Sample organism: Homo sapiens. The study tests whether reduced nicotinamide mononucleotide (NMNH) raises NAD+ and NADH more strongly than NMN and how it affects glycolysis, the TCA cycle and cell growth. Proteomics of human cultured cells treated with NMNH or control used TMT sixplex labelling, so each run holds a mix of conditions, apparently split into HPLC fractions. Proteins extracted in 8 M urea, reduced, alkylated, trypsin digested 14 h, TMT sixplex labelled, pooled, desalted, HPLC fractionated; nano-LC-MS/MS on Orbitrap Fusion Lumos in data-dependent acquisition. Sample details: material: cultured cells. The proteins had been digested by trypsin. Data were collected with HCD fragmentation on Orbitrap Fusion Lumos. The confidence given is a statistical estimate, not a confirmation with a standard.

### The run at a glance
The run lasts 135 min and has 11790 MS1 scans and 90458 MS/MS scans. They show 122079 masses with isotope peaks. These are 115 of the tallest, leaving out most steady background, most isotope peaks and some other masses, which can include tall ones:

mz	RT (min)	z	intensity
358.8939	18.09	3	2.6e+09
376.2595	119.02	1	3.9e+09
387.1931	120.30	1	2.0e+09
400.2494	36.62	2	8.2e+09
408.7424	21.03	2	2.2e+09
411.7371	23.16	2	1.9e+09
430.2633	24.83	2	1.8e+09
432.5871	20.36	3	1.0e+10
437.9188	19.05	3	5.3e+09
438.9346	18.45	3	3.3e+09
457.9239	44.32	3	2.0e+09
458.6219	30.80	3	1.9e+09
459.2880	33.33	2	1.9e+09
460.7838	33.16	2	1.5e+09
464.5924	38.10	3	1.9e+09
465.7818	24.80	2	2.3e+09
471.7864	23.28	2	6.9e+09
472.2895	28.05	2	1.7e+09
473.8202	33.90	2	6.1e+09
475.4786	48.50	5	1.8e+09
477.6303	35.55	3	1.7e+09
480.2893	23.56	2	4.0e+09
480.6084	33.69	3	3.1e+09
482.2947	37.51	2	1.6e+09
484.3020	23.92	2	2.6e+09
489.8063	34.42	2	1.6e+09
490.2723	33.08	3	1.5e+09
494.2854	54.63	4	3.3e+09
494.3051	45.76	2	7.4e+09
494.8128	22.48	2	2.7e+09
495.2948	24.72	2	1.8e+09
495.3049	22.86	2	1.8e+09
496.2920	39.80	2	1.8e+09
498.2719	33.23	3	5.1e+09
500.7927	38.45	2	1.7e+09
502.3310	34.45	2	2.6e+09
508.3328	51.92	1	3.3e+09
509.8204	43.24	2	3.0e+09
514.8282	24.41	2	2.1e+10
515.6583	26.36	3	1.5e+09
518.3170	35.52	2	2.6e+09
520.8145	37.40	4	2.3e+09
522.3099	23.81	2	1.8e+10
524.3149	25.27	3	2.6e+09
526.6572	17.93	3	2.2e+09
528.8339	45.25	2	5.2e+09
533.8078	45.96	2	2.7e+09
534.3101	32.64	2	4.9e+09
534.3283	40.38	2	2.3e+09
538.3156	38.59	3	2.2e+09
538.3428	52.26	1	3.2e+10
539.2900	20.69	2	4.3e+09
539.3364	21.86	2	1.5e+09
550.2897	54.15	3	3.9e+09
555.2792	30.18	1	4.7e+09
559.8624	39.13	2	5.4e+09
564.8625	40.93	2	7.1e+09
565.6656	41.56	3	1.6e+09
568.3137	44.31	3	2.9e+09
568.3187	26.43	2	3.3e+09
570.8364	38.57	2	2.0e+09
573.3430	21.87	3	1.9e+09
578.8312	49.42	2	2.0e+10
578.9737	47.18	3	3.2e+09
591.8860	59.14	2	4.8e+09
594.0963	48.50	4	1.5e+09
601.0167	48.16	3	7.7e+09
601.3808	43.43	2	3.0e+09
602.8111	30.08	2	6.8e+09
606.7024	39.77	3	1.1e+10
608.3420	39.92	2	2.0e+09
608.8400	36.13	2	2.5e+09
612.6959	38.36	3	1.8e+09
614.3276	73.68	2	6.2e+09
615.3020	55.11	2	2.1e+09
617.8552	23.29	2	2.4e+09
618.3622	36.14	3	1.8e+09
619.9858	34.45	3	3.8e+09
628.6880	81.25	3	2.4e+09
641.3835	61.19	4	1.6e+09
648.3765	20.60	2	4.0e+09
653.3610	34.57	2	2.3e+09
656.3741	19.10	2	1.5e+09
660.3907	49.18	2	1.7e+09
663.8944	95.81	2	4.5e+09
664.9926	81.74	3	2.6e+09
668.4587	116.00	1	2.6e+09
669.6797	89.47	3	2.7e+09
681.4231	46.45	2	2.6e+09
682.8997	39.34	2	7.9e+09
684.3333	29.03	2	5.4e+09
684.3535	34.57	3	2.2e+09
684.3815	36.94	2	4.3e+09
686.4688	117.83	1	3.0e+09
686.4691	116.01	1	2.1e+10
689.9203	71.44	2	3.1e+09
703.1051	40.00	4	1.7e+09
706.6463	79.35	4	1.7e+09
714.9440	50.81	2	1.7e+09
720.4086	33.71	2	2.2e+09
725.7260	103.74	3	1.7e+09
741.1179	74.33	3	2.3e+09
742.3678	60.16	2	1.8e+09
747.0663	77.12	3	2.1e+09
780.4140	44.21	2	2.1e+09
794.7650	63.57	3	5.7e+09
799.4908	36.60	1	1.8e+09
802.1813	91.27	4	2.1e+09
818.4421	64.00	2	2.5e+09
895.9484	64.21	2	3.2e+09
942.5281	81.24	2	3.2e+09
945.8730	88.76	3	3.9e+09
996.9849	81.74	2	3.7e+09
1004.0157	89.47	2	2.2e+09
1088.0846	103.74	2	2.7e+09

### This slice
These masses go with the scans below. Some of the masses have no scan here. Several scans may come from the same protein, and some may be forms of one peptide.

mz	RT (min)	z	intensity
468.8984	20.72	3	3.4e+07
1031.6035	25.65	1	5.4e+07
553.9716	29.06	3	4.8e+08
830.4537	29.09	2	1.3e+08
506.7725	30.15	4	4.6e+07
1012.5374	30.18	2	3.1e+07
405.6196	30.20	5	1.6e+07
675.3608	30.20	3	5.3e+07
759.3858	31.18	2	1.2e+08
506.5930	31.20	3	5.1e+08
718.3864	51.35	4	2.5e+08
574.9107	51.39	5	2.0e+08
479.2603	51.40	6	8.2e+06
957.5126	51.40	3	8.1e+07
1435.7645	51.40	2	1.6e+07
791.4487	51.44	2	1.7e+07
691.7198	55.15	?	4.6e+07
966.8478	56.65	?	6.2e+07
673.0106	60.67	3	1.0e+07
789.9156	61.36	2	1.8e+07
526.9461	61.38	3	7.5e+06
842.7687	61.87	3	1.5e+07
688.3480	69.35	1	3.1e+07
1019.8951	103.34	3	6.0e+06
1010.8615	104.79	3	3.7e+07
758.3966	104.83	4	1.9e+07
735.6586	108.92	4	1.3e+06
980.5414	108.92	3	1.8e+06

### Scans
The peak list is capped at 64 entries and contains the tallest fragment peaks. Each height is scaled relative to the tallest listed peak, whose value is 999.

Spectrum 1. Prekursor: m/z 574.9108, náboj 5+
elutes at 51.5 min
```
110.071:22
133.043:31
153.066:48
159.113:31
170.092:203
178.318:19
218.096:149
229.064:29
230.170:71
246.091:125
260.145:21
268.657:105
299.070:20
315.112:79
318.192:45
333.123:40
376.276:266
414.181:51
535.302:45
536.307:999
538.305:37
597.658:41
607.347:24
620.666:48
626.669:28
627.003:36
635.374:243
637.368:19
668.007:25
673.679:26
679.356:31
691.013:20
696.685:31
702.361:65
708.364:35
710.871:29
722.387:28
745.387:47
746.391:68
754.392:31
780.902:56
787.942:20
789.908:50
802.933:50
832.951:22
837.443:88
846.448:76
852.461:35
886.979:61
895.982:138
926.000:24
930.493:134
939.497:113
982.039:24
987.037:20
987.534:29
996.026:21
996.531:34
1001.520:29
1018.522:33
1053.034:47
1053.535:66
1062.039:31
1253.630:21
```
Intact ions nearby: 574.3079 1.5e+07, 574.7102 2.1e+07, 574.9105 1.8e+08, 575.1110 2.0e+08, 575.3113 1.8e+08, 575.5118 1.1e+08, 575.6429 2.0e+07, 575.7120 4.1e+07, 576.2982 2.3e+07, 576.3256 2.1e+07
Fragment ions: y1 = 376.276; y2 = 536.307; y2++ = 268.657; y3 = 635.374; y3++ = 318.192; b2 = 246.091; b3 = 333.123; b17++ = 1018.522; b17+++ = 679.356; b18++ = 1062.039; b18+++ = 708.364; y2-NH3++ = 260.145; b2-NH3 = 229.064; b3-H2O = 315.112; b4-H2O = 414.181; b18-H2O++ = 1053.034; b18-NH3++ = 1053.535; a2 = 218.096; immonium H = 110.071; immonium C(cam) = 133.043; tag ion = 230.170
Candidate: NMSVIAHVDHGK[+229.1629]STLTDSLVC[+57.0215]K[+229.1629] (fairly high, 90%)
From: Elongation factor 2 (EEF2, P13639)

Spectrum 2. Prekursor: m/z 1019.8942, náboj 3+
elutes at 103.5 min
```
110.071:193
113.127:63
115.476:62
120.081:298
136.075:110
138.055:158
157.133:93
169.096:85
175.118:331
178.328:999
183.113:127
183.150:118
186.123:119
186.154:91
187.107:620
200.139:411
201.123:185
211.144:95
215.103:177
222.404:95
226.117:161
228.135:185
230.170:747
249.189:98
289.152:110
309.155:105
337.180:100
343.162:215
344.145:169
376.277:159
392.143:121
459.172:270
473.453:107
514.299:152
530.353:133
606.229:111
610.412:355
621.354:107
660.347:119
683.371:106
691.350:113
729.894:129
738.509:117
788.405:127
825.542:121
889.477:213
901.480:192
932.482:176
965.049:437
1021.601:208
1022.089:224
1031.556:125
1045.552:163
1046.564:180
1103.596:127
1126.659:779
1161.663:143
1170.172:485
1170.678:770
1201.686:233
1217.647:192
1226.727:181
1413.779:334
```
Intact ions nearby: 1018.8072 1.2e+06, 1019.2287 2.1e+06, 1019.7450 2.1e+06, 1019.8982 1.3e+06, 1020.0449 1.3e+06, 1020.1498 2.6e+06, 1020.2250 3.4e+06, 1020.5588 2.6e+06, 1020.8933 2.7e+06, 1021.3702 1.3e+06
Fragment ions: y1 = 175.118; y8 = 889.477; y11 = 1217.647; y13 = 1413.779; y16++ = 965.049; y17++ = 1021.601; y19++ = 1126.659; y20++ = 1170.172; y21++ = 1226.727; b2 = 215.103; b3 = 344.145; b4 = 459.172; b5 = 606.229; y3-H2O++ = 186.123; y20-NH3++ = 1161.663; a2 = 187.107; internal-VNE = 343.162; internal-EDF = 392.143; internal-PLLGK[+229.1629] = 738.509; immonium F = 120.081; tag ion = 230.170; y20++ 13C = 1170.678
Candidate: DVEDFLSPLLGK[+229.1629]TPVTQVNEVTGTLR (fairly high, 90%)
From: Large ribosomal subunit protein mL49 (MRPL49, Q13405)

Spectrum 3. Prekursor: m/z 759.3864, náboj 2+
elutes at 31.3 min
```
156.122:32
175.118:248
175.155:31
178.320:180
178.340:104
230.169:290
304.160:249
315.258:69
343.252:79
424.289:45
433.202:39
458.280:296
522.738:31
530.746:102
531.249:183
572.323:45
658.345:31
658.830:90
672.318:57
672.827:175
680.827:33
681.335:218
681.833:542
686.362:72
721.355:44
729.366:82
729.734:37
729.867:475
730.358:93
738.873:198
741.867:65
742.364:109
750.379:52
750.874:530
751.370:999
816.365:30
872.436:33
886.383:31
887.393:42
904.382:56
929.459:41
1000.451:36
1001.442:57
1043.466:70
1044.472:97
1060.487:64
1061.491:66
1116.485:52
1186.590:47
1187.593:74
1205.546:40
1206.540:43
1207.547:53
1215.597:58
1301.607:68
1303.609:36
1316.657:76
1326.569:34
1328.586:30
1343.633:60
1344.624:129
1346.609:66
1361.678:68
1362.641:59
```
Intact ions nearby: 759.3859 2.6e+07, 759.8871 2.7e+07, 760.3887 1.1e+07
Fragment ions: y1 = 175.118; y2 = 304.160; y3 = 433.202; y8 = 1060.487; y8++ = 530.746; b1 = 343.252; b2 = 458.280; b3 = 572.323; b4 = 686.362; b5 = 872.436; b6 = 929.459; b9 = 1343.633; b9++ = 672.318; y8-NH3 = 1043.466; a1 = 315.258; prec-H2O++ = 750.379; prec-NH3++ = 750.874; tag ion = 230.169; y8 13C = 1061.491
Candidate: [+229.1629]-LDNNWGREER (high, 99%)
From: Galectin-3 (LGALS3, P17931)

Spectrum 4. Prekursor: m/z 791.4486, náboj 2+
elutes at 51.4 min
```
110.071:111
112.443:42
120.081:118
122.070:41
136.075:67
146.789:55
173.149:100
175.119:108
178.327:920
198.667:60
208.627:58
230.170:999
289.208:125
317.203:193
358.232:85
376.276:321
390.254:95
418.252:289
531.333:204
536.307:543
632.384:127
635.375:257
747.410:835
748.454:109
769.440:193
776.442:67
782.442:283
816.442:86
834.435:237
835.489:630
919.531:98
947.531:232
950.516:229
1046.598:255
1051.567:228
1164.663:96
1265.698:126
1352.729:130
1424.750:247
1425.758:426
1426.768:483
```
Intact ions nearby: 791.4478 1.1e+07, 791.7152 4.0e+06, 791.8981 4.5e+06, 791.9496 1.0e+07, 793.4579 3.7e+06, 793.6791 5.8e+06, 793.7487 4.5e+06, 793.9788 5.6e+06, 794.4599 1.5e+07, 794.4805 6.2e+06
Compared with scan 1, the neutral mass is about 1288.63 Da lighter. Shared peaks include scan 1's y1, y2 and y3.
Fragment ions: y1 = 376.276; y2 = 536.307; y3 = 635.375; y4 = 748.454; y5 = 835.489; y6 = 950.516; y7 = 1051.567; y8 = 1164.663; y9 = 1265.698; b1 = 317.203; b2 = 418.252; b3 = 531.333; b4 = 632.384; b5 = 747.410; b6 = 834.435; b7 = 947.531; b8 = 1046.598; b6-H2O = 816.442; a1 = 289.208; a2 = 390.254; a7 = 919.531; prec-H2O++ = 782.442; tag ion = 230.170
Candidate: [+229.1629]-STLTDSLVC[+57.0215]K[+229.1629] (high, 99%)
From: Elongation factor 2 (EEF2, P13639)

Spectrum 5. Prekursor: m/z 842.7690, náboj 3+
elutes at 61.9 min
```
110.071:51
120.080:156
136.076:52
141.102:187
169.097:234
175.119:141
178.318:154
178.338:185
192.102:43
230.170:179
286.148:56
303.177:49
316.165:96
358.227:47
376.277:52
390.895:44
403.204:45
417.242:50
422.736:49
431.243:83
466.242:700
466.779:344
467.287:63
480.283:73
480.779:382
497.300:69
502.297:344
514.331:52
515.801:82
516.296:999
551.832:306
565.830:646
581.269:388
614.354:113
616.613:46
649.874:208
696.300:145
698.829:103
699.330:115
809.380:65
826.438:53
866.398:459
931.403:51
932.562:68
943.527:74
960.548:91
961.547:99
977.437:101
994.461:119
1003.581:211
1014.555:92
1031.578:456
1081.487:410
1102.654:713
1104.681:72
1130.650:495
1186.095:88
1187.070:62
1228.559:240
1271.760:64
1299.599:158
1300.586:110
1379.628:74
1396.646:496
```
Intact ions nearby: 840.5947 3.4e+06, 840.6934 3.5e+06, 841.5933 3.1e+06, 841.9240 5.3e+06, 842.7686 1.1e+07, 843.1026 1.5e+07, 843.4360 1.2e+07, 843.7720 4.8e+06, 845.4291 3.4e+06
Fragment ions: y1 = 175.119; y3 = 303.177; y4 = 466.242; y5 = 581.269; y6 = 696.300; y7 = 809.380; y8 = 866.398; y9 = 994.461; y10 = 1081.487; y11 = 1228.559; y12 = 1299.599; y13 = 1396.646; y13++ = 698.829; b1 = 358.227; b2 = 514.331; b5++ = 431.243; b6 = 960.548; b6++ = 480.779; b7 = 1031.578; b7++ = 516.296; b8 = 1130.650; b8++ = 565.830; b9++ = 614.354; b10++ = 649.874; y3-NH3 = 286.148; y9-NH3 = 977.437; y13-NH3 = 1379.628; b2-NH3 = 497.300; b6-NH3 = 943.527; b7-NH3 = 1014.555; a8 = 1102.654; internal-PA-CO = 141.102; internal-PA = 169.097; internal-PAF = 316.165; immonium F = 120.080; immonium Y = 136.076; tag ion = 230.170; y13++ 13C = 699.330; b6 13C = 961.547
Candidate: [+229.1629]-QRPYSVAVPAFSQGLDDYGAR (high, 99%)
From: BAR/IMD domain-containing adapter protein 2 (BAIAP2, Q9UQB8)

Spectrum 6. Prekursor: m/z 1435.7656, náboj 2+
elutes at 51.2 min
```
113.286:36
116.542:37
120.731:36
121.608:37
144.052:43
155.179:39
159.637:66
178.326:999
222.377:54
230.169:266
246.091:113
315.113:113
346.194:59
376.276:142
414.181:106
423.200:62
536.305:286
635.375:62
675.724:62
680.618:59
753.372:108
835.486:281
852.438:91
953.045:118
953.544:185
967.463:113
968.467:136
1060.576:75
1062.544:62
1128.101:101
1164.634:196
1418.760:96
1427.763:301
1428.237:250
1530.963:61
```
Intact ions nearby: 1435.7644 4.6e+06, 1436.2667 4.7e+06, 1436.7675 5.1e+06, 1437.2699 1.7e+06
The same neutral mass as scan 1, in a different charge state and at about the same time. The peaks in common include that scan's b2, y1, y2 and y3.
Fragment ions: y1 = 376.276; y2 = 536.305; y3 = 635.375; y5 = 835.486; y8 = 1164.634; y16++ = 1128.101; b2 = 246.091; b7 = 753.372; b8 = 852.438; b9 = 967.463; b3-H2O = 315.113; b4-H2O = 414.181; internal-AHVD = 423.200; tag ion = 230.169; b9 13C = 968.467
Candidate: NMSVIAHVDHGK[+229.1629]STLTDSLVC[+57.0215]K[+229.1629] (fairly high, 90%)
From: Elongation factor 2 (EEF2, P13639)

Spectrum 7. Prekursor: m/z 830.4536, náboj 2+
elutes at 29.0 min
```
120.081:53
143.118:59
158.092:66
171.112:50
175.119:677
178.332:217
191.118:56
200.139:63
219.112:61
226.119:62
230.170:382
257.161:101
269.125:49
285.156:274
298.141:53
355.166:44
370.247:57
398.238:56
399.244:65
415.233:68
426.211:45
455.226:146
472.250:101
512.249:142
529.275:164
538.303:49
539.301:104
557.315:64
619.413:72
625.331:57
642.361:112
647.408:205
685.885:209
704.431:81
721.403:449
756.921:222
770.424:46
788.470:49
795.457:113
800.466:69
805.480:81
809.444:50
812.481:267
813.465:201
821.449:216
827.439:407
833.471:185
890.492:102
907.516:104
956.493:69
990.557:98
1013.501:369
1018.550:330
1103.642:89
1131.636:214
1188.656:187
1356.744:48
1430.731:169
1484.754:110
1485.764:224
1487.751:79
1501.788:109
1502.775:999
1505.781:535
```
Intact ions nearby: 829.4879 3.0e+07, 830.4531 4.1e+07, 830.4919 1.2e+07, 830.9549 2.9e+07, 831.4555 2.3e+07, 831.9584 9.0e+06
Fragment ions: y1 = 175.119; y4 = 472.250; y5 = 529.275; y6 = 642.361; y7 = 770.424; y8 = 827.439; y10 = 1013.501; y11++ = 685.885; y12++ = 721.403; y13++ = 756.921; b2 = 219.112; b4 = 647.408; b5 = 704.431; b6 = 833.471; b7 = 890.492; b8 = 1018.550; b9 = 1131.636; b10 = 1188.656; b12 = 1356.744; y1-NH3 = 158.092; y4-NH3 = 455.226; y5-NH3 = 512.249; y6-NH3 = 625.331; b9-H2O++ = 557.315; a2 = 191.118; a4 = 619.413; a6 = 805.480; a8 = 990.557; a9 = 1103.642; prec-H2O++ = 821.449; internal-LG-CO = 143.118; internal-LG = 171.112; internal-GPA = 226.119; internal-PAE = 298.141; immonium F = 120.081; tag ion = 230.170
Candidate: FAAK[+229.1629]GEGQLGPAER (high, 99%)
From: Elongation factor 2 (EEF2, P13639)

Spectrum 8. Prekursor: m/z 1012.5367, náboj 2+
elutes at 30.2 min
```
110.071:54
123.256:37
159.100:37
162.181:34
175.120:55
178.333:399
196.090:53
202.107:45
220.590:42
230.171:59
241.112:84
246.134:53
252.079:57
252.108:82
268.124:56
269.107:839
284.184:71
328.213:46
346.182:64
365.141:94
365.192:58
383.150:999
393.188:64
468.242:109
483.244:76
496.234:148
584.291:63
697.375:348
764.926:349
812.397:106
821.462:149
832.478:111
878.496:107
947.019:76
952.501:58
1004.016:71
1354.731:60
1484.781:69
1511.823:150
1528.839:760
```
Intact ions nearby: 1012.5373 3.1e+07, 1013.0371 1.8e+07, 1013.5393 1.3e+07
Fragment ions: y1 = 175.120; y3 = 346.182; y4 = 483.244; y5 = 584.291; y6 = 697.375; y7 = 812.397; y11 = 1528.839; y11++ = 764.926; y12++ = 821.462; y13++ = 878.496; y14++ = 947.019; b2 = 269.107; b3 = 383.150; b4 = 496.234; y11-NH3 = 1511.823; b3-H2O = 365.141; a2 = 241.112; a4 = 468.242; prec-NH3++ = 1004.016; internal-HN = 252.108; internal-HNI = 365.192; internal-PVYK[+229.1629]D = 832.478; immonium H = 110.071; tag ion = 230.171
Candidate: MHNIPVYK[+229.1629]DITHGNR (high, 99%)
From: Large ribosomal subunit protein mL49 (MRPL49, Q13405)

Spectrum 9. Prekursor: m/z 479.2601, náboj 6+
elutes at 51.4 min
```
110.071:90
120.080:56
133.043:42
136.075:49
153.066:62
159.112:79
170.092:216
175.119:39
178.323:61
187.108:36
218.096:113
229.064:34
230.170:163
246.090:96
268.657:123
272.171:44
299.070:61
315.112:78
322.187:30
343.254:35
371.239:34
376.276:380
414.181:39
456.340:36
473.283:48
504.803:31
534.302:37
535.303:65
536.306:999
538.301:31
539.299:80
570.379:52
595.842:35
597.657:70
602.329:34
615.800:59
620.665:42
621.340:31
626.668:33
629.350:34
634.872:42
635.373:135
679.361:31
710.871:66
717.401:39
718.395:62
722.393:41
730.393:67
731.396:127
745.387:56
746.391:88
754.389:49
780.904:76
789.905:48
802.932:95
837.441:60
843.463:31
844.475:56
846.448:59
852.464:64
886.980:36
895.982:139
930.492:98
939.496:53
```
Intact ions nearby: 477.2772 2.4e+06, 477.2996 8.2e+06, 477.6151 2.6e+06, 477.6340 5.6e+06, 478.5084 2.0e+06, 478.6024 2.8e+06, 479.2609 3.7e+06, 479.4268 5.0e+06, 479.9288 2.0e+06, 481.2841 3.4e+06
Same neutral mass as scan 6, at another charge and at about the same time. The peaks in common include that scan's b2, y1, y2 and y3.
Fragment ions: y1 = 376.276; y2 = 536.306; y2++ = 268.657; y3 = 635.373; b2 = 246.090; b2-NH3 = 229.064; b3-H2O = 315.112; b4-H2O = 414.181; a2 = 218.096; internal-IAH = 322.187; immonium H = 110.071; immonium C(cam) = 133.043; tag ion = 230.170
Candidate: NMSVIAHVDHGK[+229.1629]STLTDSLVC[+57.0215]K[+229.1629] (low, 60%)
From: Elongation factor 2 (EEF2, P13639), if the peptide is right

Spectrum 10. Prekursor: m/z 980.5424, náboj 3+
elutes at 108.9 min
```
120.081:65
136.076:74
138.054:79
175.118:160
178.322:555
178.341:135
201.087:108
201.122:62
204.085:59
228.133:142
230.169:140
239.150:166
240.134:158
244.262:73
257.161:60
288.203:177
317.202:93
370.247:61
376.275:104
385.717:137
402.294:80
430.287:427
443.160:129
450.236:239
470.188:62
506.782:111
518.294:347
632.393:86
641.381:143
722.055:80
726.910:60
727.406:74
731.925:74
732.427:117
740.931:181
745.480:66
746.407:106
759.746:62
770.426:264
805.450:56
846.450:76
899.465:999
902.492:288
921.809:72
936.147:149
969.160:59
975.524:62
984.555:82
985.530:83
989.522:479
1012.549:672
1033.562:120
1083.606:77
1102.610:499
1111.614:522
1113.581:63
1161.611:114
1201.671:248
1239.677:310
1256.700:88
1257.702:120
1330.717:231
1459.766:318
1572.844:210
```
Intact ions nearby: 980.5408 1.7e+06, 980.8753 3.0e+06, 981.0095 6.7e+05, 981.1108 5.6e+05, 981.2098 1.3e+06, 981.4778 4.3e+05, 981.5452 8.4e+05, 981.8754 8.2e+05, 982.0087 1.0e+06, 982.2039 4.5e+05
Fragment ions: y1 = 175.118; y2 = 288.203; y4 = 518.294; y6 = 746.407; y8 = 902.492; y9 = 989.522; y10 = 1102.610; y11 = 1201.671; y12 = 1330.717; y13 = 1459.766; y14 = 1572.844; b2 = 201.122; b11++ = 740.931; b12++ = 805.450; b11-H2O++ = 731.925; internal-PNEE = 470.188; tag ion = 230.169; b11-H2O++ 13C = 732.427
Candidate: SLPNEEIVQK[+229.1629]IEEVLSGVLDTELR (high, 99%)
From: Protein SON (SON, P18583)

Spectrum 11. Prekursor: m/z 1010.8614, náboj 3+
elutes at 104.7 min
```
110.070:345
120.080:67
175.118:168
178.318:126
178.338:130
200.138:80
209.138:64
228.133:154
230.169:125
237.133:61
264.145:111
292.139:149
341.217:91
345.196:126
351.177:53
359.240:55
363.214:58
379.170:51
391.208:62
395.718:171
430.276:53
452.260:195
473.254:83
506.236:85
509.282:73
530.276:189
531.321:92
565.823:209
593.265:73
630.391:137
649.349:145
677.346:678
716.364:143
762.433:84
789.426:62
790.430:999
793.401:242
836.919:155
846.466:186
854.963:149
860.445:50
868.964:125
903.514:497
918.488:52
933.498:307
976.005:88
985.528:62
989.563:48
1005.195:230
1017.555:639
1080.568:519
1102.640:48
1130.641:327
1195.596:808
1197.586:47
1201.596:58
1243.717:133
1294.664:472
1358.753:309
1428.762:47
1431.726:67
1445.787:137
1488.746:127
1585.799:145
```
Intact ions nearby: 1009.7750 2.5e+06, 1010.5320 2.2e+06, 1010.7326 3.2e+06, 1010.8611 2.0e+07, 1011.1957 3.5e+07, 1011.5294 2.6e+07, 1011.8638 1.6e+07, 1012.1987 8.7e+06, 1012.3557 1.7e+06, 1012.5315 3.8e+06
Fragment ions: y1 = 175.118; y3 = 359.240; y4 = 430.276; y5 = 531.321; y6 = 630.391; y8 = 846.466; y9 = 933.498; y10 = 1080.568; y11 = 1195.596; y12 = 1294.664; y13 = 1431.726; y13++ = 716.364; y14 = 1488.746; y15 = 1585.799; y15++ = 793.401; y16++ = 836.919; b1 = 345.196; b3 = 473.254; b4 = 530.276; b5 = 677.346; b6 = 790.430; b7 = 903.514; b8 = 1017.555; b9 = 1130.641; b10 = 1243.717; b11 = 1358.753; b12 = 1445.787; b15++ = 868.964; b16++ = 918.488; b17++ = 976.005; b15-NH3++ = 860.445; a5 = 649.349; a6 = 762.433; a8 = 989.563; a9 = 1102.640; prec-NH3+++ = 1005.195; internal-IN-CO = 200.138; internal-HV-CO = 209.138; internal-IN = 228.133; internal-HV = 237.133; internal-PGH = 292.139; internal-LIN = 341.217; internal-SPGH = 379.170; internal-PGHV = 391.208; internal-PGHVD = 506.236; immonium H = 110.070; immonium F = 120.080; tag ion = 230.169
Candidate: [+229.1629]-DGAGFLINLIDSPGHVDFSSEVTAALR (high, 99%)
From: Elongation factor 2 (EEF2, P13639)

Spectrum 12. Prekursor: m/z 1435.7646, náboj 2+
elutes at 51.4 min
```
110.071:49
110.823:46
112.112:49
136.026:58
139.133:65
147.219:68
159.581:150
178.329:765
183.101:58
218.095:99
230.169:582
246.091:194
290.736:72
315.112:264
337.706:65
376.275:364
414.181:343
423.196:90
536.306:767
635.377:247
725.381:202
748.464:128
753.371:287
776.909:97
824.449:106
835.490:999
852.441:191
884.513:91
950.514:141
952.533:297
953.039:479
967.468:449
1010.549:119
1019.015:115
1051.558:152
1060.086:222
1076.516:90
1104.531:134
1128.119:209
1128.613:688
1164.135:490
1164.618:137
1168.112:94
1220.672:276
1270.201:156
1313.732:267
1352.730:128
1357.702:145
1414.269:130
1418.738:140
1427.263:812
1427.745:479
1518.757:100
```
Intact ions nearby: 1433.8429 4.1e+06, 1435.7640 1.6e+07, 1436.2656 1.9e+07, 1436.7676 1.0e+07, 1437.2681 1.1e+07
The same precursor as scan 6 and at about the same time. Recurring here: scan 6's b7, b8, b9, y1, y2, y3, y5 and y16++.
Fragment ions: y1 = 376.275; y2 = 536.306; y3 = 635.377; y4 = 748.464; y5 = 835.490; y6 = 950.514; y7 = 1051.558; y10 = 1352.730; y13++ = 952.533; y16++ = 1128.119; b2 = 246.091; b7 = 753.371; b8 = 852.441; b9 = 967.468; b10 = 1104.531; b20++ = 1168.112; b3-H2O = 315.112; b4-H2O = 414.181; a2 = 218.095; a7 = 725.381; a8 = 824.449; prec-NH3++ = 1427.263; internal-AHVD = 423.196; immonium H = 110.071; tag ion = 230.169; y13++ 13C = 953.039
Candidate: NMSVIAHVDHGK[+229.1629]STLTDSLVC[+57.0215]K[+229.1629] (high, 99%)
From: Elongation factor 2 (EEF2, P13639)

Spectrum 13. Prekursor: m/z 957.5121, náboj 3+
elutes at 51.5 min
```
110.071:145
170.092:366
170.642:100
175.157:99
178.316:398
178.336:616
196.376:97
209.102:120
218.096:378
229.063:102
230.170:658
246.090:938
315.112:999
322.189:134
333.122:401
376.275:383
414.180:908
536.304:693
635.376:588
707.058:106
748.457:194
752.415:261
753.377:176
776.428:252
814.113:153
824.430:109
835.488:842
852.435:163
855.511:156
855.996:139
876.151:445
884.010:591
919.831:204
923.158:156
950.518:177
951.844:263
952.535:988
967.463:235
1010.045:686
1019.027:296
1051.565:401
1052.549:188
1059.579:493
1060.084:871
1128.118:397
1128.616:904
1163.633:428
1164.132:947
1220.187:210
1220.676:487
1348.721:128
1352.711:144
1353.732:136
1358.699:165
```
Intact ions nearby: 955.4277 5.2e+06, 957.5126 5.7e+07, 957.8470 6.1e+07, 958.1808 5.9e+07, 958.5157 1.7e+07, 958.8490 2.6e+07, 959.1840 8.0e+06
Same neutral mass as scan 12, in a different charge state and at about the same time. Recurring here: that scan's y3, y4, y5, y6, y7, y10, y13++ and y16++.
Fragment ions: y1 = 376.275; y2 = 536.304; y3 = 635.376; y4 = 748.457; y5 = 835.488; y6 = 950.518; y7 = 1051.565; y10 = 1352.711; y12++ = 884.010; y13++ = 952.535; y14++ = 1010.045; y15++ = 1059.579; y16++ = 1128.118; y17++ = 1163.633; y18++ = 1220.187; b2 = 246.090; b3 = 333.122; b7 = 753.377; b8 = 852.435; b9 = 967.463; b2-NH3 = 229.063; b3-H2O = 315.112; b4-H2O = 414.180; a2 = 218.096; prec-NH3+++ = 951.844; internal-AH = 209.102; internal-IAH = 322.189; immonium H = 110.071; tag ion = 230.170; y15++ 13C = 1060.084; y16++ 13C = 1128.616; y17++ 13C = 1164.132
Candidate: NMSVIAHVDHGK[+229.1629]STLTDSLVC[+57.0215]K[+229.1629] (high, 99%)
From: Elongation factor 2 (EEF2, P13639)

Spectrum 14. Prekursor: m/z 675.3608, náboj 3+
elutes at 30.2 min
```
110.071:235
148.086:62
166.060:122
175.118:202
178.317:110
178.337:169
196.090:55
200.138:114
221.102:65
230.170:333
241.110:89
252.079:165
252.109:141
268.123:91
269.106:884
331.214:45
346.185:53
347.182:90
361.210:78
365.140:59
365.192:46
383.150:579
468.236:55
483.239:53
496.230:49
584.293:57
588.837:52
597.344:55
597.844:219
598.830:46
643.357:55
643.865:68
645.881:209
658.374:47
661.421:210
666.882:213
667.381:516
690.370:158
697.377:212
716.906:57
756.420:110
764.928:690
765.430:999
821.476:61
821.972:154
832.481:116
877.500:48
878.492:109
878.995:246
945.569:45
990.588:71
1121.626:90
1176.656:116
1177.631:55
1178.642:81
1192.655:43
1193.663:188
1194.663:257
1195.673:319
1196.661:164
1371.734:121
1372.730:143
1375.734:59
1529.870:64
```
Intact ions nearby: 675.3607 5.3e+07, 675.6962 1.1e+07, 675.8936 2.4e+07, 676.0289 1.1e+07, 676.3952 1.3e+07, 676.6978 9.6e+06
Same neutral mass as scan 8, at another charge and at about the same time. Recurring here: that scan's y1, y3, y4, y5, y6, y11++, y12++ and y13++.
Fragment ions: y1 = 175.118; y3 = 346.185; y4 = 483.239; y5 = 584.293; y6 = 697.377; y11++ = 764.928; y12++ = 821.476; y13++ = 878.492; b2 = 269.106; b3 = 383.150; b4 = 496.230; y11-NH3++ = 756.420; b3-H2O = 365.140; b8-H2O = 1194.663; b8-NH3 = 1195.673; b8-H2O++ = 597.844; a2 = 241.110; internal-HN = 252.109; internal-HNI = 365.192; internal-PVYK[+229.1629]D = 832.481; internal-PVYK[+229.1629]DI = 945.569; immonium H = 110.071; tag ion = 230.170; y11++ 13C = 765.430
Candidate: MHNIPVYK[+229.1629]DITHGNR (high, 99%)
From: Large ribosomal subunit protein mL49 (MRPL49, Q13405)

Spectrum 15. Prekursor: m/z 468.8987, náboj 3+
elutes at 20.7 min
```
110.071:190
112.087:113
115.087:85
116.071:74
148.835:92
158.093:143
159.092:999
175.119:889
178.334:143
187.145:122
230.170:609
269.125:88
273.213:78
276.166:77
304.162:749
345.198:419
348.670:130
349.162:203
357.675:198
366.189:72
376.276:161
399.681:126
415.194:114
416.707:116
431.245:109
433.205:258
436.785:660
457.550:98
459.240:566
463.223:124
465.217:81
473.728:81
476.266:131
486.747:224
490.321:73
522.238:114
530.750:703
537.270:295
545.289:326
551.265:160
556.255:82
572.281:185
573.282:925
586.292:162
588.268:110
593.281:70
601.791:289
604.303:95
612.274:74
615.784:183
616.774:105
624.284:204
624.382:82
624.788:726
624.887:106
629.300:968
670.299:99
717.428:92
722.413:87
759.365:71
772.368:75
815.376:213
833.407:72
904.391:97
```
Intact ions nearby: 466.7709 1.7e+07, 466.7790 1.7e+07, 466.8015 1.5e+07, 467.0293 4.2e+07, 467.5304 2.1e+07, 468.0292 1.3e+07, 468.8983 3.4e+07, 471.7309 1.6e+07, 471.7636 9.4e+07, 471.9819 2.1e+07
Compared with scan 3, this peptide measures about 113.08 Da lighter. The peaks in common include that scan's y1, y2, y3 and y8++. Moved by the same mass, divided by the ion's charge: scan 3's b2 to 345.198 (b1 here), b3 to 459.240 (b2 here), b4 to 573.282 (b3 here), b5 to 759.365 (b4 here), b9++ to 615.784 (b8++ here).
Fragment ions: y1 = 175.119; y2 = 304.162; y3 = 433.205; y6++ = 416.707; y7++ = 473.728; y8++ = 530.750; b1 = 345.198; b2 = 459.240; b3 = 573.282; b4 = 759.365; b6++ = 486.747; b7++ = 551.265; b8++ = 615.784; y1-NH3 = 158.093; y3-H2O = 415.194; y4-NH3 = 572.281; y5-NH3 = 629.300; y6-NH3 = 815.376; y7-NH3++ = 465.217; y8-NH3++ = 522.238; b3-NH3 = 556.255; a2 = 431.245; a3 = 545.289; prec-NH3+++ = 463.223; immonium R-NH3 = 112.087; immonium W = 159.092; tag ion = 230.170
Candidate: [+229.1629]-DNNWGREER (high, 99%)
From: Galectin-3 (LGALS3, P17931)

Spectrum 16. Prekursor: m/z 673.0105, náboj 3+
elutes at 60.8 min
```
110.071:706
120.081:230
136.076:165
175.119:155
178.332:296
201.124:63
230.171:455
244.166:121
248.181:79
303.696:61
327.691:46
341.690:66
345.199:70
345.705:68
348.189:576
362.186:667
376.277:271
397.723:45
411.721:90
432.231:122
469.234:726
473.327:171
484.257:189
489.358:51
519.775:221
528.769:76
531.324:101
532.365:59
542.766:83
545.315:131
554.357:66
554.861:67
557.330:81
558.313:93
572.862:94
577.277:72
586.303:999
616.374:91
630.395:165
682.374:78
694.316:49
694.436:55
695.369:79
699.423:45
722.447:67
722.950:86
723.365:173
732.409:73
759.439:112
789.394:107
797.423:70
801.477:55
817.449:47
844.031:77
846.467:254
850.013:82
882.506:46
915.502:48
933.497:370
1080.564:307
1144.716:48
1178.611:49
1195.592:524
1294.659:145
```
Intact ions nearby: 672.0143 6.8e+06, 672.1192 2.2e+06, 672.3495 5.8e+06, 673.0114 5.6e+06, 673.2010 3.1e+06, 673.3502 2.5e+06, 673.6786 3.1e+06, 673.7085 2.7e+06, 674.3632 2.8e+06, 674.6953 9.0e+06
Compared with scan 11, this peptide measures about 1013.55 Da lighter. The peaks in common include scan 11's y1, y5, y6, y8, y9, y10, y11 and y12. Shifted by that mass, divided by the ion's charge: scan 11's b12 to 432.231 (b2 here), b15++ to 362.186 (b5++ here), b16++ to 411.721 (b6++ here), b17++ to 469.234 (b7++ here).
Fragment ions: y1 = 175.119; y5 = 531.324; y6 = 630.395; y7 = 759.439; y8 = 846.467; y9 = 933.497; y10 = 1080.564; y11 = 1195.592; y12 = 1294.659; b1 = 345.199; b2 = 432.231; b4 = 586.303; b5 = 723.365; b5++ = 362.186; b6++ = 411.721; b7++ = 469.234; b8++ = 542.766; b11++ = 694.316; y9-H2O = 915.502; b9-H2O++ = 577.277; a5 = 695.369; internal-VT = 201.124; immonium H = 110.071; immonium F = 120.081; tag ion = 230.171
Candidate: [+229.1629]-DSPGHVDFSSEVTAALR (high, 99%)
From: Elongation factor 2 (EEF2, P13639)

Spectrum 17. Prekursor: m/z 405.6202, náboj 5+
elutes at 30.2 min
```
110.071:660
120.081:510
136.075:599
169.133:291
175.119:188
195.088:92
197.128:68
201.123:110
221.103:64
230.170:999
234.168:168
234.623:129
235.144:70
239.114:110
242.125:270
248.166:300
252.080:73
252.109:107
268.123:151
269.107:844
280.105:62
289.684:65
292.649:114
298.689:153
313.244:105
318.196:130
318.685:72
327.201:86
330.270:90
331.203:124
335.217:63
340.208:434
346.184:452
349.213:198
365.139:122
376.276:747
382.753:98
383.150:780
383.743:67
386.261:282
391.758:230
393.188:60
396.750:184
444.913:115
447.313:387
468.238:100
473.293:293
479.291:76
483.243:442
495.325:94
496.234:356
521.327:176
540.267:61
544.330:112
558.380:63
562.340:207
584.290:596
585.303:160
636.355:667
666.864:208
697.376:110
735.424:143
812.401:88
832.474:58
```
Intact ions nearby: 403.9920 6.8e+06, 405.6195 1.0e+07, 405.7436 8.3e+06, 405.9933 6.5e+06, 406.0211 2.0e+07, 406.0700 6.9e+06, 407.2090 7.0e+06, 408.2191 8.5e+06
Same neutral mass as scan 14, at another charge and at about the same time. Recurring here: scan 14's b2, b3, b4, y1, y3, y4, y5 and y6.
Fragment ions: y1 = 175.119; y3 = 346.184; y4 = 483.243; y4++ = 242.125; y5 = 584.290; y5++ = 292.649; y6 = 697.376; y7 = 812.401; y9++ = 666.864; y9+++ = 444.913; b2 = 269.107; b3 = 383.150; b4 = 496.234; b3-H2O = 365.139; a4 = 468.238; internal-YK[+229.1629]D = 636.355; internal-VYK[+229.1629]D = 735.424; internal-PVYK[+229.1629]D = 832.474; immonium H = 110.071; immonium Y = 136.075; tag ion = 230.170
Candidate: MHNIPVYK[+229.1629]DITHGNR (high, 99%)
From: Large ribosomal subunit protein mL49 (MRPL49, Q13405)

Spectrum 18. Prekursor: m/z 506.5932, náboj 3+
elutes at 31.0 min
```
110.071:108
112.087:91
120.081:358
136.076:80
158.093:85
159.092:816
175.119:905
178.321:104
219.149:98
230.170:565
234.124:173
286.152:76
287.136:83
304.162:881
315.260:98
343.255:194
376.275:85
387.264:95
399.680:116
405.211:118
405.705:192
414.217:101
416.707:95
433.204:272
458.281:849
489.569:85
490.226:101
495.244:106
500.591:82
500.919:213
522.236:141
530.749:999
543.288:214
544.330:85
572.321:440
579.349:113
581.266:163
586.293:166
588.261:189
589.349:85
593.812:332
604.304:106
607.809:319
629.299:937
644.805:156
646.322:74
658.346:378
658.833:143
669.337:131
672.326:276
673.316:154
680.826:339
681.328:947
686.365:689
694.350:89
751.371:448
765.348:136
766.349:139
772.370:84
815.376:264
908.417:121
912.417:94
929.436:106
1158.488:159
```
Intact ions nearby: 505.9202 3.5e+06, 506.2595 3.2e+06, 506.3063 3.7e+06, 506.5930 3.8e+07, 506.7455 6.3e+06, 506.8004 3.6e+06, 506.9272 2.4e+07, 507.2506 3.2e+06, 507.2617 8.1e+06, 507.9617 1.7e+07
The same neutral mass as scan 3, in a different charge state and at about the same time. Recurring here: that scan's b2, b3, b4, b9++, y1, y2, y3 and y8++.
Fragment ions: y1 = 175.119; y2 = 304.162; y3 = 433.204; y5 = 646.322; y6++ = 416.707; y8++ = 530.749; y9++ = 588.261; b1 = 343.255; b2 = 458.281; b3 = 572.321; b4 = 686.365; b7++ = 543.288; b8++ = 607.809; b9++ = 672.326; y1-NH3 = 158.093; y2-H2O = 286.152; y2-NH3 = 287.136; y5-NH3 = 629.299; y6-NH3 = 815.376; y8-NH3++ = 522.236; y9-NH3 = 1158.488; b4-NH3 = 669.337; a1 = 315.260; a3 = 544.330; prec-H2O+++ = 500.591; prec-NH3+++ = 500.919; immonium R-NH3 = 112.087; immonium W = 159.092; tag ion = 230.170
Candidate: [+229.1629]-LDNNWGREER (high, 99%)
From: Galectin-3 (LGALS3, P17931)

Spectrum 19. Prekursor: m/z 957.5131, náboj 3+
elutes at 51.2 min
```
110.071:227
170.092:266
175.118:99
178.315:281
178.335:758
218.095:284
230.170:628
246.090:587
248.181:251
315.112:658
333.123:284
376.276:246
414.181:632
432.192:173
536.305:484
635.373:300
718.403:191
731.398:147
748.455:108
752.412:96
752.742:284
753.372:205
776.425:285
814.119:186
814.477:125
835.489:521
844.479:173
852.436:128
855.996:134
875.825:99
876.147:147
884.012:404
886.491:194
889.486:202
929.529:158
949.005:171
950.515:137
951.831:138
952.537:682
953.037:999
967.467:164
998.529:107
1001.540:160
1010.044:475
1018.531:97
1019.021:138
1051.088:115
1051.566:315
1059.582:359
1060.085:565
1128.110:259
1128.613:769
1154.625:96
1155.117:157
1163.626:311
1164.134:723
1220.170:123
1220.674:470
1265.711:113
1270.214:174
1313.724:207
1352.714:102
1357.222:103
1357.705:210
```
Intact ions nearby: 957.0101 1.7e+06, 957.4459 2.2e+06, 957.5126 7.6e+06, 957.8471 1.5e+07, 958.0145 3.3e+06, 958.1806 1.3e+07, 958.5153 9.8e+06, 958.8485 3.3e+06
Same neutral mass as scan 1, in a different charge state and at about the same time. Recurring here: scan 1's b2, b3, b17++, y1, y2 and y3.
Fragment ions: y1 = 376.276; y2 = 536.305; y3 = 635.373; y4 = 748.455; y5 = 835.489; y6 = 950.515; y7 = 1051.566; y9 = 1265.711; y10 = 1352.714; y12++ = 884.012; y13++ = 952.537; y14++ = 1010.044; y15++ = 1059.582; y16++ = 1128.110; y17++ = 1163.626; y18++ = 1220.170; b2 = 246.090; b3 = 333.123; b4 = 432.192; b7 = 753.372; b8 = 852.436; b9 = 967.467; b17++ = 1018.531; y14-NH3++ = 1001.540; y17-H2O++ = 1154.625; y17-NH3++ = 1155.117; b3-H2O = 315.112; b4-H2O = 414.181; a2 = 218.095; prec-NH3+++ = 951.831; immonium H = 110.071; tag ion = 230.170; y13++ 13C = 953.037; y15++ 13C = 1060.085; y17++ 13C = 1164.134
Candidate: NMSVIAHVDHGK[+229.1629]STLTDSLVC[+57.0215]K[+229.1629] (high, 99%)
From: Elongation factor 2 (EEF2, P13639)

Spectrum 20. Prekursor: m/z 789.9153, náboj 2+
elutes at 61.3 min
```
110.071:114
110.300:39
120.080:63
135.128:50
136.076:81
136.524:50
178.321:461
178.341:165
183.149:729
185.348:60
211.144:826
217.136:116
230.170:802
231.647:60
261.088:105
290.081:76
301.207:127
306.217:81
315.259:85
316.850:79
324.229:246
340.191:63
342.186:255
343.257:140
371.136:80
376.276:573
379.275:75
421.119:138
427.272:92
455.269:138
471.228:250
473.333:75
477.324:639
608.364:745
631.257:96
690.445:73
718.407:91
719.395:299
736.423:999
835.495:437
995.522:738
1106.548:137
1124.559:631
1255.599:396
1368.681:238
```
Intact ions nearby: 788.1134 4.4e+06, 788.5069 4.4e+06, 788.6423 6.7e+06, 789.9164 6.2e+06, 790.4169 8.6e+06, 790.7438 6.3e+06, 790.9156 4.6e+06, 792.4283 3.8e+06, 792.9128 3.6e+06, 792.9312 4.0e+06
Fragment ions: y1 = 376.276; y2 = 477.324; y3 = 608.364; y4 = 736.423; y5 = 835.495; y6 = 995.522; y7 = 1124.559; y8 = 1255.599; y9 = 1368.681; b2 = 211.144; b3 = 324.229; b4 = 455.269; y4-H2O = 718.407; y4-NH3 = 719.395; y7-H2O = 1106.548; b3-H2O = 306.217; a2 = 183.149; a4 = 427.272; internal-ME = 261.088; internal-EC[+57.0215] = 290.081; internal-PLM = 342.186; internal-MEC[+57.0215] = 421.119; internal-PLME = 471.228; internal-PLMEC[+57.0215] = 631.257; tag ion = 230.170
Candidate: LPLMEC[+57.0215]VQMTK[+229.1629] (high, 99%)
From: ATP-dependent 6-phosphofructokinase, liver type (PFKL, P17858)

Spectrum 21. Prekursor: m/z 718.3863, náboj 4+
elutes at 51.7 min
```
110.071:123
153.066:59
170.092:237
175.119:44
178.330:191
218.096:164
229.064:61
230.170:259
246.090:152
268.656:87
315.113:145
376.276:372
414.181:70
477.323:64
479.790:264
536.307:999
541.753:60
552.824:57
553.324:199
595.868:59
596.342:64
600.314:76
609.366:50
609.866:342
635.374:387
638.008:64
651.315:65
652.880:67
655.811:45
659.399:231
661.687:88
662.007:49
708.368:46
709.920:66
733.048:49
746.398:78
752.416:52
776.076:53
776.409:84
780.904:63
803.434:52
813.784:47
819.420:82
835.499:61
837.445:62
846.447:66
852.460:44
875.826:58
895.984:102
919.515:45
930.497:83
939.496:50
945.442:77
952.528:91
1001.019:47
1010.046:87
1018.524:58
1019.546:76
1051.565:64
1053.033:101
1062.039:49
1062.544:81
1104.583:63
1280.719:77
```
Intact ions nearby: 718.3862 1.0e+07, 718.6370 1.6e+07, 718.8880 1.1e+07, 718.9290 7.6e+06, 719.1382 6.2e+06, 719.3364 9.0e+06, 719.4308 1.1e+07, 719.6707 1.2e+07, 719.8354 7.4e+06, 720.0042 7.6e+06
Same neutral mass as scan 6, at another charge. Recurring here: scan 6's b2, y1, y2, y3 and y5.
Fragment ions: y1 = 376.276; y2 = 536.307; y2++ = 268.656; y3 = 635.374; y5 = 835.499; y7 = 1051.565; y13++ = 952.528; y14++ = 1010.046; y16+++ = 752.416; y17+++ = 776.076; y18+++ = 813.784; y20+++ = 875.826; y21+++ = 919.515; b2 = 246.090; b13++ = 803.434; b17++ = 1018.524; b18++ = 1062.039; b18+++ = 708.368; b2-NH3 = 229.064; b3-H2O = 315.113; b4-H2O = 414.181; b18-H2O++ = 1053.033; a2 = 218.096; immonium H = 110.071; tag ion = 230.170; y17+++ 13C = 776.409; b18++ 13C = 1062.544
Candidate: NMSVIAHVDHGK[+229.1629]STLTDSLVC[+57.0215]K[+229.1629] (high, 99%)
From: Elongation factor 2 (EEF2, P13639)

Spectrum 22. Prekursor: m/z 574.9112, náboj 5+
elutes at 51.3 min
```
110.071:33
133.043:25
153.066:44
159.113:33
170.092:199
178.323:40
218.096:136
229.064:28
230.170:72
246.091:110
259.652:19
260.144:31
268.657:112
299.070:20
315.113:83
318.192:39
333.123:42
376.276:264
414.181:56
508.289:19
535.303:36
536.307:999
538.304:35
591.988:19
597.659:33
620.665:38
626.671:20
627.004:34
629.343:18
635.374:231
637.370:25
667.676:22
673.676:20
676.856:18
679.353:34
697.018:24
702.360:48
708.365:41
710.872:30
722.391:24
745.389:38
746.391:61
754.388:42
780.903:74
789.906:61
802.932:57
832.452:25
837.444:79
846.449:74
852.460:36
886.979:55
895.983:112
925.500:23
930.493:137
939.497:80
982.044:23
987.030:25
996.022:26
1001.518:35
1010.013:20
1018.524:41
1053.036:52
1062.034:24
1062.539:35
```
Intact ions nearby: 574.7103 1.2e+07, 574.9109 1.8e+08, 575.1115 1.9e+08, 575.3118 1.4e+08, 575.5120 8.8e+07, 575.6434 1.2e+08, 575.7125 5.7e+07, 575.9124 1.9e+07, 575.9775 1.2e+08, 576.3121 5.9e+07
The same precursor as scan 1 and at about the same time. Shared peaks include that scan's b17+++, b18++, b18+++, y1, y2, y2++, y3 and y3++.
Fragment ions: y1 = 376.276; y2 = 536.307; y2++ = 268.657; y3 = 635.374; y3++ = 318.192; b2 = 246.091; b3 = 333.123; b17++ = 1018.524; b17+++ = 679.353; b18++ = 1062.034; b18+++ = 708.365; y2-NH3++ = 260.144; b2-NH3 = 229.064; b3-H2O = 315.113; b4-H2O = 414.181; b17-NH3++ = 1010.013; b18-H2O++ = 1053.036; a2 = 218.096; immonium H = 110.071; immonium C(cam) = 133.043; tag ion = 230.170; b18++ 13C = 1062.539
Candidate: NMSVIAHVDHGK[+229.1629]STLTDSLVC[+57.0215]K[+229.1629] (fairly high, 90%)
From: Elongation factor 2 (EEF2, P13639)

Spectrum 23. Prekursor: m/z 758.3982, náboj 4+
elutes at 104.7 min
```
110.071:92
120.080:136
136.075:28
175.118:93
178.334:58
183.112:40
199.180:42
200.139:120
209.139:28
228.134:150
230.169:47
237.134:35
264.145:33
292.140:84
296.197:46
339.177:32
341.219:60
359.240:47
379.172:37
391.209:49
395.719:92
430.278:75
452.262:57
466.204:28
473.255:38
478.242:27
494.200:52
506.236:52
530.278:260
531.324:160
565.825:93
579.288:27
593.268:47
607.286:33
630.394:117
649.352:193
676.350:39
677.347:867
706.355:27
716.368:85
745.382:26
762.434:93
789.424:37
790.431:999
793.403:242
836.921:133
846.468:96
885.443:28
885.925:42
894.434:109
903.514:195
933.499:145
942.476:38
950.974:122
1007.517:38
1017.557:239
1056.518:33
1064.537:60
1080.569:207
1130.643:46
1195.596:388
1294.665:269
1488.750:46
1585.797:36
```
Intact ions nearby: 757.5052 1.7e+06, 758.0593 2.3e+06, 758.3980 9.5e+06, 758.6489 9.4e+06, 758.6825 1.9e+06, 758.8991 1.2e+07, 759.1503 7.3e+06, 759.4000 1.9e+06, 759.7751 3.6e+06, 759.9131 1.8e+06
The same neutral mass as scan 11, in a different charge state and at about the same time. The peaks in common include that scan's y10, y11, y12, y13++, y14, y15, y15++ and y16++.
Fragment ions: y1 = 175.118; y3 = 359.240; y4 = 430.278; y5 = 531.324; y6 = 630.394; y8 = 846.468; y9 = 933.499; y10 = 1080.569; y11 = 1195.596; y12 = 1294.665; y13++ = 716.368; y14 = 1488.750; y15 = 1585.797; y15++ = 793.403; y16++ = 836.921; y17++ = 894.434; y18++ = 950.974; y19++ = 1007.517; y20++ = 1064.537; b3 = 473.255; b4 = 530.278; b5 = 677.347; b6 = 790.431; b7 = 903.514; b8 = 1017.557; b9 = 1130.643; y17-NH3++ = 885.925; a5 = 649.352; a6 = 762.434; internal-IN-CO = 200.139; internal-HV-CO = 209.139; internal-IN = 228.134; internal-HV = 237.134; internal-PGH = 292.140; internal-LIN = 341.219; internal-SPGH = 379.172; internal-PGHV = 391.209; internal-PGHVD = 506.236; immonium H = 110.071; immonium F = 120.080; tag ion = 230.169
Candidate: [+229.1629]-DGAGFLINLIDSPGHVDFSSEVTAALR (high, 99%)
From: Elongation factor 2 (EEF2, P13639)

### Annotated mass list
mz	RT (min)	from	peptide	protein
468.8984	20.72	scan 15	[+229.1629]-DNNWGREER	LGALS3
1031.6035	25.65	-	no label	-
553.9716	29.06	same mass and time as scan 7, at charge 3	FAAK[+229.1629]GEGQLGPAER	EEF2
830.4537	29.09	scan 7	FAAK[+229.1629]GEGQLGPAER	EEF2
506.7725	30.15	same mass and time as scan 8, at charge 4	MHNIPVYK[+229.1629]DITHGNR	MRPL49
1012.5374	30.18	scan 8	MHNIPVYK[+229.1629]DITHGNR	MRPL49
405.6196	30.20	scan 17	MHNIPVYK[+229.1629]DITHGNR	MRPL49
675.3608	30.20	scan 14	MHNIPVYK[+229.1629]DITHGNR	MRPL49
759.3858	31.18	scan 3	[+229.1629]-LDNNWGREER	LGALS3
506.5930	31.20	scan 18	[+229.1629]-LDNNWGREER	LGALS3
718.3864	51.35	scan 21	NMSVIAHVDHGK[+229.1629]STLTDSLVC[+57.0215]K[+229.1629]	EEF2
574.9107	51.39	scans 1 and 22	NMSVIAHVDHGK[+229.1629]STLTDSLVC[+57.0215]K[+229.1629]	EEF2
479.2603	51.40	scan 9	NMSVIAHVDHGK[+229.1629]STLTDSLVC[+57.0215]K[+229.1629] (uncertain)	EEF2, if the peptide is right
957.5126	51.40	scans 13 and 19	NMSVIAHVDHGK[+229.1629]STLTDSLVC[+57.0215]K[+229.1629]	EEF2
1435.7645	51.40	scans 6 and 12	NMSVIAHVDHGK[+229.1629]STLTDSLVC[+57.0215]K[+229.1629]	EEF2
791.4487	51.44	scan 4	[+229.1629]-STLTDSLVC[+57.0215]K[+229.1629]	EEF2
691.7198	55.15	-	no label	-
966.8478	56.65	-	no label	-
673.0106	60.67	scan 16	[+229.1629]-DSPGHVDFSSEVTAALR	EEF2
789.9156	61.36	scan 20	LPLMEC[+57.0215]VQMTK[+229.1629]	PFKL
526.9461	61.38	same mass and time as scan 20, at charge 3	LPLMEC[+57.0215]VQMTK[+229.1629]	PFKL
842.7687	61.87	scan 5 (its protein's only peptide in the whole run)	[+229.1629]-QRPYSVAVPAFSQGLDDYGAR	BAIAP2 (rests on one peptide)
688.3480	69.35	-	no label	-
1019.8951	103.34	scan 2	DVEDFLSPLLGK[+229.1629]TPVTQVNEVTGTLR	MRPL49
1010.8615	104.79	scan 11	[+229.1629]-DGAGFLINLIDSPGHVDFSSEVTAALR	EEF2
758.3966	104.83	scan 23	[+229.1629]-DGAGFLINLIDSPGHVDFSSEVTAALR	EEF2
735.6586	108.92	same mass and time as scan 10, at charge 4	SLPNEEIVQK[+229.1629]IEEVLSGVLDTELR	SON
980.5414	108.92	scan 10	SLPNEEIVQK[+229.1629]IEEVLSGVLDTELR	SON

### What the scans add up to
- Scans 1, 4, 6, 7, 11, 12, 13, 16, 19, 21, 22 and 23: 5 peptides of Elongation factor 2 (EEF2, P13639). These scans cover residues 21-42, 94-120 and 236-249 of its 858 residues. Scan 9 may belong here too.
- Scans 2, 8, 14 and 17: 2 peptides of Large ribosomal subunit protein mL49 (MRPL49, Q13405). These scans cover residues 91-105 and 123-148 of its 166 residues.
- Scans 3, 15 and 18: 2 peptides of Galectin-3 (LGALS3, P17931). These scans cover residues 177-186 of its 250 residues.